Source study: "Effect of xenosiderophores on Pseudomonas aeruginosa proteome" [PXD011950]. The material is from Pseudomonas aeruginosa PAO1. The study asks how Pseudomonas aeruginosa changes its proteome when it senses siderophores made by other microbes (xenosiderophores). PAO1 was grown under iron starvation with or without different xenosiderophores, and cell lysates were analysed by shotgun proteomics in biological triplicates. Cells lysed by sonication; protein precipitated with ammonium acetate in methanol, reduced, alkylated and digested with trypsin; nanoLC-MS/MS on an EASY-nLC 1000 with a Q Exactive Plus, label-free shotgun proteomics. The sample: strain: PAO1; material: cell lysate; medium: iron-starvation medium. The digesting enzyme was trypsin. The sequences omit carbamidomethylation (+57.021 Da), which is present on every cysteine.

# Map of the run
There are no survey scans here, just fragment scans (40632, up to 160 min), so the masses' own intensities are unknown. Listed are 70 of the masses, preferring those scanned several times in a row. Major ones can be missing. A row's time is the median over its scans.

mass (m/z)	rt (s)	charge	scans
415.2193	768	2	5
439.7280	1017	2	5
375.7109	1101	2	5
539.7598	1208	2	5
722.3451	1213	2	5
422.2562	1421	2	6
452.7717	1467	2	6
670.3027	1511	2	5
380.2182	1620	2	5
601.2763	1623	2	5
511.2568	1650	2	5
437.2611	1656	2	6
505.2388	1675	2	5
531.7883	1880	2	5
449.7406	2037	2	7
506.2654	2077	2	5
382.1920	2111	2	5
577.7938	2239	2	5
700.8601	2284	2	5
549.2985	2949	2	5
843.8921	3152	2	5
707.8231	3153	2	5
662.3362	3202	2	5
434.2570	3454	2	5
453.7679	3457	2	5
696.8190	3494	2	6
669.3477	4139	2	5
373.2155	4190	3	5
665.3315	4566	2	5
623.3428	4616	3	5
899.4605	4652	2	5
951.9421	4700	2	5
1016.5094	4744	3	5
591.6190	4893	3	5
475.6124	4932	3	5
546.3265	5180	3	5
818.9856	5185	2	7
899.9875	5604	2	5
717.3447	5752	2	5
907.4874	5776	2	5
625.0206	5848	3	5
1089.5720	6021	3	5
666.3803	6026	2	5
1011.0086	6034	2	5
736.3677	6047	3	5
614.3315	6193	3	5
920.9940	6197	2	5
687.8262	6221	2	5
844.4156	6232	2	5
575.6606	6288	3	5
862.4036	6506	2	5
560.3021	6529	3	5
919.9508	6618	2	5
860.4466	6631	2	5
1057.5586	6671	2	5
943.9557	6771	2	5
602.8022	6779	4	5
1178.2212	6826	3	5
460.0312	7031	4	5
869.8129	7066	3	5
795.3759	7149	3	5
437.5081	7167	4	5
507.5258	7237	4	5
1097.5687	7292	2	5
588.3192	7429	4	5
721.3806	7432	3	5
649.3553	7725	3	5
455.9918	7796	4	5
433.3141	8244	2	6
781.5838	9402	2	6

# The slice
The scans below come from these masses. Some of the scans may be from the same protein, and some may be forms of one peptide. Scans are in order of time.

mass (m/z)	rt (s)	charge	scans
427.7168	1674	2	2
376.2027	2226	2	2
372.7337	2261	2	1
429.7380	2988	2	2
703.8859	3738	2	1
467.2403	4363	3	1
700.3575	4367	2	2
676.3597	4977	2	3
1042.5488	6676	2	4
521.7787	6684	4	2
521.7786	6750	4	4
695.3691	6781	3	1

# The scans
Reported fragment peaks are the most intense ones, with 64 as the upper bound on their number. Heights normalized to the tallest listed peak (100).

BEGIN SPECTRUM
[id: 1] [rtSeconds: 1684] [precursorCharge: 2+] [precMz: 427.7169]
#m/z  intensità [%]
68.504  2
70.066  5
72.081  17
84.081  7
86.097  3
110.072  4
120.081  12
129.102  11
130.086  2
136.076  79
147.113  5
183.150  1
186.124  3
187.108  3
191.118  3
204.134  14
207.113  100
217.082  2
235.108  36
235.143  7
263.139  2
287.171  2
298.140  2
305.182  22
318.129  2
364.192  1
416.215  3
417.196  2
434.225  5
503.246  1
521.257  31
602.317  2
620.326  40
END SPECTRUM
Suggested sequence: AYVSETGK
Certainty: 99%
Assignments: y1 +K (147.113), y2 +G (204.134), y3 +T (305.182), y4 +E (434.225), y5 +S (521.257), y6 +V (620.326), b2 +AY (235.108), y1-H2O (129.102), y1-NH3 (130.086), y2-H2O (186.124), y2-NH3 (187.108), y3-H2O (287.171), y4-H2O (416.215), y4-NH3 (417.196), y5-H2O (503.246), y6-H2O (602.317), a2 (207.113), internal-SE (217.082), internal-YV-CO (235.143), internal-YV (263.139), internal-SET (318.129), immonium V (72.081), immonium K-NH3 (84.081), immonium Y (136.076)

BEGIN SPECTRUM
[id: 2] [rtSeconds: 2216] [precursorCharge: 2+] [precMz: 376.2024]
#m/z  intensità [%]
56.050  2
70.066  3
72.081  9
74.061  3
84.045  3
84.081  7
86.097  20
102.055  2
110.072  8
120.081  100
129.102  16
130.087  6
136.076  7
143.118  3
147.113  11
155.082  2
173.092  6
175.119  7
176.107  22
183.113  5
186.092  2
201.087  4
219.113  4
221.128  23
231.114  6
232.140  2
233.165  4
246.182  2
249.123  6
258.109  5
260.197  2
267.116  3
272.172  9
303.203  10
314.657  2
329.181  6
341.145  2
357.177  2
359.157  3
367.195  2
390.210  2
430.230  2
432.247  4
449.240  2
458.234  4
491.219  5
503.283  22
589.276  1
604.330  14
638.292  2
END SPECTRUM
Suggested sequence: FTAEGVK
Certainty: 99%
Assignments: y1 +K (147.113), y2 +V (246.182), y3 +G (303.203), y4 +E (432.247), y5 +A (503.283), y6 +T (604.330), b2 +FT (249.123), y1-H2O (129.102), y1-NH3 (130.087), b2-H2O (231.114), a2 (221.128), p-H2O++ (367.195), internal-TA-H2O (155.082), internal-TA (173.092), internal-AE (201.087), internal-AEG (258.109), internal-AEGV (357.177), internal-TAEG (359.157), immonium V (72.081), immonium T (74.061), immonium E-H2O (84.045), immonium K-NH3 (84.081), immonium E (102.055), immonium F (120.081)

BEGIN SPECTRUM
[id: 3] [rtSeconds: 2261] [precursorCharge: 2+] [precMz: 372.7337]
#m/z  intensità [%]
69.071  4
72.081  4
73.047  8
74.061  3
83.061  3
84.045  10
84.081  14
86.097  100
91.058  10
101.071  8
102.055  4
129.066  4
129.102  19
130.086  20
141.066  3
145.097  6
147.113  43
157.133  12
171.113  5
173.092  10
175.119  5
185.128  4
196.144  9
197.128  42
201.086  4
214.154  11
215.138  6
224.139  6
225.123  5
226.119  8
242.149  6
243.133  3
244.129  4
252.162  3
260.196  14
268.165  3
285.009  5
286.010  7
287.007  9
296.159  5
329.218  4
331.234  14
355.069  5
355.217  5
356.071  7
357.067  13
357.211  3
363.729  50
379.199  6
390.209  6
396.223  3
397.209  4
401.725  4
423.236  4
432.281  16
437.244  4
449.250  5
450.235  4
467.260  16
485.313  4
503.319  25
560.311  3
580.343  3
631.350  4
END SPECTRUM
Suggested sequence: QLATAIK
Certainty: 99%
Assignments: y1 +K (147.113), y2 +I (260.196), y3 +A (331.234), y4 +T (432.281), y5 +A (503.319), y5++ (252.162), b2 +QL (242.149), y1-H2O (129.102), y1-NH3 (130.086), b2-H2O (224.139), b2-NH3 (225.123), b3-NH3 (296.159), b4-H2O (396.223), b4-NH3 (397.209), b5-H2O (467.260), b6-H2O (580.343), a1 (101.071), a2 (214.154), p-H2O++ (363.729), internal-AT-CO (145.097), internal-LA-CO (157.133), internal-AT (173.092), internal-LA (185.128), internal-ATA-H2O (226.119), internal-ATA (244.129), internal-LATA (357.211), immonium T (74.061), immonium Q-NH3 (84.045), immonium K-NH3 (84.081), immonium L/I (86.097)

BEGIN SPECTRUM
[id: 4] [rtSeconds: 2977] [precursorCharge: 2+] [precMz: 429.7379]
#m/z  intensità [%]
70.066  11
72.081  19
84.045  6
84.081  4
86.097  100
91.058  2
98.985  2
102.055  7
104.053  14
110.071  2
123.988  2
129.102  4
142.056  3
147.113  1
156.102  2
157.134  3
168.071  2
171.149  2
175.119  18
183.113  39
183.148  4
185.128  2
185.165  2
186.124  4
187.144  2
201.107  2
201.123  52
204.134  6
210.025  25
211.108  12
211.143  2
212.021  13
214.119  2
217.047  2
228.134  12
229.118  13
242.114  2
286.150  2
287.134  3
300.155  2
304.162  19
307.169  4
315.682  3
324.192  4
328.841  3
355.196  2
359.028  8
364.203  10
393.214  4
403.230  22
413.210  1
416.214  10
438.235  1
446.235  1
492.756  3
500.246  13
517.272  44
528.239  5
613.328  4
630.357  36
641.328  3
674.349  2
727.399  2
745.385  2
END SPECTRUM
Suggested sequence: EVLNVER
Certainty: 80%
Close rivals: something unlisted (20%)
Assignments: y1 +R (175.119), y2 +E (304.162), y3 +V (403.230), y4 +N (517.272), y5 +L (630.357), y5++ (315.682), b2 +EV (229.118), y2-H2O (286.150), y2-NH3 (287.134), y4-NH3 (500.246), y5-NH3 (613.328), y5-NH3++ (307.169), b2-H2O (211.108), b3-H2O (324.192), b4-H2O (438.235), a1 (102.055), a2 (201.123), internal-NV-CO (186.124), internal-NV (214.119), internal-LN (228.134), immonium V (72.081), immonium E-H2O (84.045), immonium L/I (86.097)

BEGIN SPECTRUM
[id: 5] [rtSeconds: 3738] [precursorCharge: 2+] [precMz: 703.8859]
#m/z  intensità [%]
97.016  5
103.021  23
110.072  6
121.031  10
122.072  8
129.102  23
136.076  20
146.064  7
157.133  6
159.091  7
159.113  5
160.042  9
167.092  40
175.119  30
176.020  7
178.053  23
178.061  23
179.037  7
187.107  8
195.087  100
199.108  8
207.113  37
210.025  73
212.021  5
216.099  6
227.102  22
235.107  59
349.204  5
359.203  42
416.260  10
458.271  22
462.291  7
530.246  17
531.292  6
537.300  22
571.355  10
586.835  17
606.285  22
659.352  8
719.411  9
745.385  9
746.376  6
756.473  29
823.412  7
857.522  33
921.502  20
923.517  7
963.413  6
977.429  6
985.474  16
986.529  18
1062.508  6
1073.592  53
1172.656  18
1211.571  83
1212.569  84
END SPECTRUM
Against scan 1, the neutral mass is about 552.34 Da heavier. Recurring here: scan 1's b2. Moved by the same mass: scan 1's y2 to 756.473 (y7 here), y3 to 857.522 (y8 here), y5 to 1073.592 (y10 here), y6 to 1172.656 (y11 here).
Suggested sequence: AYVSETGKIVPSR
Certainty: 99%
Assignments: y1 +R (175.119), y3 +PS (359.203), y4 +V (458.271), y5 +I (571.355), y7 +GK (756.473), y8 +T (857.522), y10 +SE (1073.592), y10++ (537.300), y11 +V (1172.656), y11++ (586.835), b2 +AY (235.107), a2 (207.113), immonium Y (136.076)

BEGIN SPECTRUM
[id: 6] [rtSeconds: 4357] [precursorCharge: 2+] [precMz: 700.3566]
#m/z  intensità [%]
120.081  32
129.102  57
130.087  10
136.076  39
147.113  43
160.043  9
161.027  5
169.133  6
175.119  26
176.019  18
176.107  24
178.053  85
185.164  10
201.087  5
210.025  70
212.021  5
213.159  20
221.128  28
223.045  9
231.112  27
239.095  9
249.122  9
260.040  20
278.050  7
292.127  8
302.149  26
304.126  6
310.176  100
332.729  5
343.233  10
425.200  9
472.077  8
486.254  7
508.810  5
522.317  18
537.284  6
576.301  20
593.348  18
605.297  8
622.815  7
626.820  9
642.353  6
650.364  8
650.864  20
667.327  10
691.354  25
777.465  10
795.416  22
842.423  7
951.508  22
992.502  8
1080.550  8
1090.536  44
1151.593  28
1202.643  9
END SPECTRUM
Compared with scan 2, this peptide measures about 648.31 Da heavier. Shared peaks include scan 2's b2 and y1. Shifted by that mass: that scan's y3 to 951.508 (y8 here), y4 to 1080.550 (y9 here), y5 to 1151.593 (y10 here).
Suggested sequence: FTAEGVKEIDYK
Certainty: 99%
Assignments: y1 +K (147.113), y2 +Y (310.176), y3 +D (425.200), y5 +EI (667.327), y6 +K (795.416), y8 +GV (951.508), y9 +E (1080.550), y10 +A (1151.593), y10++ (576.301), y11++ +T (626.820), b2 +FT (249.122), b6 (605.297), b10 (1090.536), y1-H2O (129.102), y1-NH3 (130.087), b2-H2O (231.112), b3-H2O (302.149), a2 (221.128), p-H2O++ (691.354), internal-AE (201.087), internal-KEID (486.254), immonium F (120.081), immonium Y (136.076)

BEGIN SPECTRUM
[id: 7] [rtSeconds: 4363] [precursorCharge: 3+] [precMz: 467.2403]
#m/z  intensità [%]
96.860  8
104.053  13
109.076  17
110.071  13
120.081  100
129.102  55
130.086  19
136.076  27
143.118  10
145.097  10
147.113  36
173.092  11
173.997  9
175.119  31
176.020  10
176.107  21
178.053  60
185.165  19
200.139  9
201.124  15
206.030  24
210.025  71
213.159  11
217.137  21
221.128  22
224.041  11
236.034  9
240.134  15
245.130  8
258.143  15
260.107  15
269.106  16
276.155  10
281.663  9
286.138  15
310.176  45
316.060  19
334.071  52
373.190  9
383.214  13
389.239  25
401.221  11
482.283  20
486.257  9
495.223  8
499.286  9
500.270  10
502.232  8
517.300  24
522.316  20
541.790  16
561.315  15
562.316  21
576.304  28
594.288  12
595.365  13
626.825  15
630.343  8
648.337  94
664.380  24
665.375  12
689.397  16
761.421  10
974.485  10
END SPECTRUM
Same neutral mass as scan 6, at another charge and at about the same time. Shared peaks include scan 6's y1, y2, y10++ and y11++.
Suggested sequence: FTAEGVKEIDYK
Certainty: 90%
Assignments: y1 +K (147.113), y2 +Y (310.176), y10++ (576.304), y11++ +T (626.825), y1-H2O (129.102), y1-NH3 (130.086), a2 (221.128), internal-KEID (486.257), immonium F (120.081), immonium Y (136.076)
Probable co-eluting peptide: DGIMQLEK (2+, m/z 467.24): y2 (276.155), b3 (286.138), y3 (389.239), y4 (517.300), y5 (648.337), y6 (761.421)

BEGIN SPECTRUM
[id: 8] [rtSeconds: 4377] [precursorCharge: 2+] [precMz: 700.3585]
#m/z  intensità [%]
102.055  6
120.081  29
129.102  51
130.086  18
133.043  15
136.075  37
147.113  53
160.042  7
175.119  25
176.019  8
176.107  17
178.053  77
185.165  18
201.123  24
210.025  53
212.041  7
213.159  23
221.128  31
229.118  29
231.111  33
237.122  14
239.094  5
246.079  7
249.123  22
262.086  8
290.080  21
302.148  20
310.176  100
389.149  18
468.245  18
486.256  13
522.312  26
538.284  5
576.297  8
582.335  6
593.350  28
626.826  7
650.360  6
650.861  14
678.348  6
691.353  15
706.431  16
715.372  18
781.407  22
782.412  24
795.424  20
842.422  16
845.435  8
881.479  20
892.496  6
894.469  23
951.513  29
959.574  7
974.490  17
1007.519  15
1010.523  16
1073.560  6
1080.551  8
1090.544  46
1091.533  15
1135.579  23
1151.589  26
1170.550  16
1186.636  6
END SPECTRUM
Same neutral mass as scan 7, in a different charge state and at about the same time. Shared peaks include scan 7's y1, y2, y10++ and y11++.
Suggested sequence: FTAEGVKEIDYK
Certainty: 99%
Assignments: y1 +K (147.113), y2 +Y (310.176), y4 +ID (538.284), y6 +KE (795.424), y8 +GV (951.513), y9 +E (1080.551), y10 +A (1151.589), y10++ (576.297), y11++ +T (626.826), b2 +FT (249.123), b10 (1090.544), y1-H2O (129.102), y1-NH3 (130.086), b2-H2O (231.111), b3-H2O (302.148), b7-H2O (715.372), a2 (221.128), p-H2O++ (691.353), internal-KEID (486.256), immonium E (102.055), immonium F (120.081), immonium Y (136.075)

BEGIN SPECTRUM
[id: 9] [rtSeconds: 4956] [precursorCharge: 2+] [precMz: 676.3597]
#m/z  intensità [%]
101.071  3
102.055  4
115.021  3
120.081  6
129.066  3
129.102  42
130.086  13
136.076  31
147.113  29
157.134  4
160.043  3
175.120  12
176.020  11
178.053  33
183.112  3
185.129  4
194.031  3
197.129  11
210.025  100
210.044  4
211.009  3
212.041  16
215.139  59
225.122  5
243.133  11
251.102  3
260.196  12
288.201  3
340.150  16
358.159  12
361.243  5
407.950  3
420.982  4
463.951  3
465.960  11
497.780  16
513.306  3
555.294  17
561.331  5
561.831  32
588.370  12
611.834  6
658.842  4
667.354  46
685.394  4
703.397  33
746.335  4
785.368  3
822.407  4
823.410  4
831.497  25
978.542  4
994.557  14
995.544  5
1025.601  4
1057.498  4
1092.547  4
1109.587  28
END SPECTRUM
Suggested sequence: EIDYKDLNTLK
Certainty: 99%
Assignments: y1 +K (147.113), y2 +L (260.196), y3 +T (361.243), y5 +LN (588.370), y6 +D (703.397), y7 +K (831.497), y8 +Y (994.557), y8++ (497.780), y9 +D (1109.587), y9++ (555.294), y10++ +I (611.834), b2 +EI (243.133), b3 +D (358.159), y1-H2O (129.102), y1-NH3 (130.086), y9-NH3 (1092.547), b2-H2O (225.122), b3-H2O (340.150), b6-H2O (746.335), a1 (102.055), a2 (215.139), p-H2O++ (667.354), immonium Y (136.076)

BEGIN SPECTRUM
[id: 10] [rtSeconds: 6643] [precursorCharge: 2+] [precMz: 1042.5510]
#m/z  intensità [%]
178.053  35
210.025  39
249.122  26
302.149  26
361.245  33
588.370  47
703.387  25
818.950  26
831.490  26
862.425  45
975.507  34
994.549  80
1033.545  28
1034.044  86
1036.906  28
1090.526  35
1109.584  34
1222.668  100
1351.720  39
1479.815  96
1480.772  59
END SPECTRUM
Against scan 8, the neutral mass is about 684.38 Da heavier. Shared peaks include that scan's b2 and b10. Moved by the same mass: that scan's y1 to 831.490 (y7 here), y2 to 994.549 (y8 here), y4 to 1222.668 (y10 here), y6 to 1479.815 (y12 here).
Suggested sequence: FTAEGVKEIDYKDLNTLK
Certainty: 99%
Assignments: y3 +TLK (361.245), y5 +LN (588.370), y6 +D (703.387), y7 +K (831.490), y8 +Y (994.549), y9 +D (1109.584), y10 +I (1222.668), y11 +E (1351.720), y12 +K (1479.815), b2 +FT (249.122), b8 (862.425), b9 +I (975.507), b10 +D (1090.526), b3-H2O (302.149), p-H2O++ (1033.545), p-NH3++ (1034.044)

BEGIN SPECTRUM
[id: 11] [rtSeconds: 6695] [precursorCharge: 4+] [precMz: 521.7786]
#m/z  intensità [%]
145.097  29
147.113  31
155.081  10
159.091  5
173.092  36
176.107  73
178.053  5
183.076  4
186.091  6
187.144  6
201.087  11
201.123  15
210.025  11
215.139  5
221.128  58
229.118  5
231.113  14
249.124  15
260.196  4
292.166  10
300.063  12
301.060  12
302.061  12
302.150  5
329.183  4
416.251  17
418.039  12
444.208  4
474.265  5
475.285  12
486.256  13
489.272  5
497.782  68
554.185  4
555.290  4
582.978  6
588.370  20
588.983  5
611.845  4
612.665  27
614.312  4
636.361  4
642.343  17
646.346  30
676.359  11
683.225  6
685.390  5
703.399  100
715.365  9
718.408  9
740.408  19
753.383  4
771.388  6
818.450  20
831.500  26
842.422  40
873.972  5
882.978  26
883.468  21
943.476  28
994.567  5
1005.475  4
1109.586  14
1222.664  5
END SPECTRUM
Same neutral mass as scan 10, in a different charge state. The peaks in common include that scan's b2, y5, y6, y7, y8, y9 and y10.
Suggested sequence: FTAEGVKEIDYKDLNTLK
Certainty: 99%
Assignments: y1 +K (147.113), y2 +L (260.196), y4 +NT (475.285), y5 +L (588.370), y6 +D (703.399), y7 +K (831.500), y7++ (416.251), y8 +Y (994.567), y8++ (497.782), y9 +D (1109.586), y9++ (555.290), y10 +I (1222.664), y10++ (611.845), y11++ +E (676.359), y12++ +K (740.408), y14++ +GV (818.450), y15++ +E (882.978), y15+++ (588.983), y16+++ +A (612.665), y17+++ +T (646.346), b2 +FT (249.124), y6-H2O (685.390), y8-NH3++ (489.272), y15-H2O++ (873.972), b2-H2O (231.113), b3-H2O (302.150), a2 (221.128), a3 (292.166), internal-TA-CO (145.097), internal-TA-H2O (155.081), internal-TA (173.092), internal-AE-H2O (183.076), internal-TL-CO (187.144), internal-AE (201.087), internal-ID-CO (201.123), internal-TL (215.139), internal-ID (229.118), internal-LNT (329.183), internal-DLNT (444.208), internal-KEID (486.256)

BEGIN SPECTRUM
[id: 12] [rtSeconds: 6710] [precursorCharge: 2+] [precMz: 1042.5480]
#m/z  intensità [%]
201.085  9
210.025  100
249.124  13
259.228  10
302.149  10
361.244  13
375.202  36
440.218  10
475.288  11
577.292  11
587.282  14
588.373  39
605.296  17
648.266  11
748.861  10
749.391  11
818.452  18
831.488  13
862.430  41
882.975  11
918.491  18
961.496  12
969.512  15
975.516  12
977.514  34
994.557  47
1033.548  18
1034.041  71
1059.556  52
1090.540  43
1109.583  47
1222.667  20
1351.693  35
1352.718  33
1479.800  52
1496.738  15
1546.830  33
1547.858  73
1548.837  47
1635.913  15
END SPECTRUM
Same neutral mass as scan 11, in a different charge state and at about the same time. Shared peaks include that scan's y4, y5, y7, y8, y9, y10, y14++ and y15++.
Suggested sequence: FTAEGVKEIDYKDLNTLK
Certainty: 99%
Assignments: y3 +TLK (361.244), y4 +N (475.288), y5 +L (588.373), y7 +KD (831.488), y8 +Y (994.557), y9 +D (1109.583), y10 +I (1222.667), y12 +KE (1479.800), y14 +GV (1635.913), y14++ (818.452), y15++ +E (882.975), y16++ +A (918.491), b2 +FT (249.124), b6 (605.296), b8 +KE (862.430), b9 +I (975.516), b10 +D (1090.540), b13 +YKD (1496.738), b13++ (748.861), b3-H2O (302.149), b6-H2O (587.282), p-H2O++ (1033.548), p-NH3++ (1034.041), internal-AE (201.085)

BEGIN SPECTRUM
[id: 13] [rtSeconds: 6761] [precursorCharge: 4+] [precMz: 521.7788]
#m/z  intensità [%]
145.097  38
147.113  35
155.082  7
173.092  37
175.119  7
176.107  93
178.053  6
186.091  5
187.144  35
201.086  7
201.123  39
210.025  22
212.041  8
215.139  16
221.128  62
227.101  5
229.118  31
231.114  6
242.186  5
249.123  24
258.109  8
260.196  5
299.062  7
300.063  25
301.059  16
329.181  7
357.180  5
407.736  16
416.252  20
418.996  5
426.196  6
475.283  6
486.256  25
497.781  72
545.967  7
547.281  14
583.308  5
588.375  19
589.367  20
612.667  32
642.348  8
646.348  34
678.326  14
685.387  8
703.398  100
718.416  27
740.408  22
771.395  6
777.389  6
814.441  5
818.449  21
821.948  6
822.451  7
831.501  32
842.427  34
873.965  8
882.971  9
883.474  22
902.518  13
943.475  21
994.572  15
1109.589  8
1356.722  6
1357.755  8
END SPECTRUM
Same precursor as scan 11. Recurring here: scan 11's y8, y8++, y9, y12++, y14++, y15++, y16+++ and y17+++.
Suggested sequence: FTAEGVKEIDYKDLNTLK
Certainty: 99%
Assignments: y1 +K (147.113), y2 +L (260.196), y4 +NT (475.283), y5 +L (588.375), y6 +D (703.398), y7 +K (831.501), y7++ (416.252), y8 +Y (994.572), y8++ (497.781), y9 +D (1109.589), y12++ +KEI (740.408), y14++ +GV (818.449), y14+++ (545.967), y15++ +E (882.971), y16+++ +A (612.667), y17+++ +T (646.348), b2 +FT (249.123), y2-H2O (242.186), y6-H2O (685.387), y7-NH3++ (407.736), y15-H2O++ (873.965), b2-H2O (231.114), a2 (221.128), internal-TA-CO (145.097), internal-TA-H2O (155.082), internal-TA (173.092), internal-TL-CO (187.144), internal-AE (201.086), internal-ID-CO (201.123), internal-TL (215.139), internal-ID (229.118), internal-AEG (258.109), internal-LNT (329.181), internal-AEGV (357.180), internal-KEID (486.256)

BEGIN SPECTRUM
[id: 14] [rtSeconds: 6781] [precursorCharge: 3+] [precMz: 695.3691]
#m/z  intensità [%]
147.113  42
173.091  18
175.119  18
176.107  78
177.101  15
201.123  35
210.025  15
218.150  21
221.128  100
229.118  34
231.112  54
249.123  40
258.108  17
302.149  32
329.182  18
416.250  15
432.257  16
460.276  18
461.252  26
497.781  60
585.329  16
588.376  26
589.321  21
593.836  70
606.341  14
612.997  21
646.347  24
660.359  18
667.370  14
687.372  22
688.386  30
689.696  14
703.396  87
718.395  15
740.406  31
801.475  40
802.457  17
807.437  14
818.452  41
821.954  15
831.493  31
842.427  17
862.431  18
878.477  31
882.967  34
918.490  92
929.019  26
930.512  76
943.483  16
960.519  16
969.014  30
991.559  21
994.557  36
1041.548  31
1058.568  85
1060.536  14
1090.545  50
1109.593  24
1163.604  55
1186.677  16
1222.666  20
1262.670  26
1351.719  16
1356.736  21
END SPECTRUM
Same neutral mass as scan 11, in a different charge state. Shared peaks include scan 11's y8, y8++, y9, y10, y12++, y14++, y15++ and y17+++.
Suggested sequence: FTAEGVKEIDYKDLNTLK
Certainty: 99%
Assignments: y1 +K (147.113), y5 (588.376), y6 +D (703.396), y7 +K (831.493), y7++ (416.250), y8 +Y (994.557), y8++ (497.781), y9 +D (1109.593), y10 +I (1222.666), y11 +E (1351.719), y12++ +K (740.406), y14++ +GV (818.452), y15++ +E (882.967), y16++ +A (918.490), y17++ +T (969.014), y17+++ (646.347), b2 +FT (249.123), b8 (862.431), b10 +ID (1090.545), b2-H2O (231.112), b3-H2O (302.149), a2 (221.128), p-NH3+++ (689.696), internal-TA (173.091), internal-ID-CO (201.123), internal-ID (229.118), internal-AEG (258.108), internal-LNT (329.182)

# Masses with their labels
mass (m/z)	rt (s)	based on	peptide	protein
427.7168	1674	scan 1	AYVSETGK	rpsR
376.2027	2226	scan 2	FTAEGVK	rpsR
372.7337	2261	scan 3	QLATAIK	rpsR
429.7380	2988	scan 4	EVLNVER (uncertain)	pvdL, if the peptide is right
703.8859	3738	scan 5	AYVSETGKIVPSR	rpsR
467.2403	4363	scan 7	FTAEGVKEIDYK	rpsR
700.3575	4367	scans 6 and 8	FTAEGVKEIDYK	rpsR
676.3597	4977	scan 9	EIDYKDLNTLK	rpsR
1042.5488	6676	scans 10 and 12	FTAEGVKEIDYKDLNTLK	rpsR
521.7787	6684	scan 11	FTAEGVKEIDYKDLNTLK	rpsR
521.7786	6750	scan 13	FTAEGVKEIDYKDLNTLK	rpsR
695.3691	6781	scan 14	FTAEGVKEIDYKDLNTLK	rpsR

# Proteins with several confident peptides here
- Scans 1, 2, 3, 5, 6, 7, 8, 9, 10, 11, 12, 13 and 14: 7 peptides of Small ribosomal subunit protein bS18 (rpsR, Q9HUN0). These scans cover residues 13-43 and 54-60 of its 76 residues.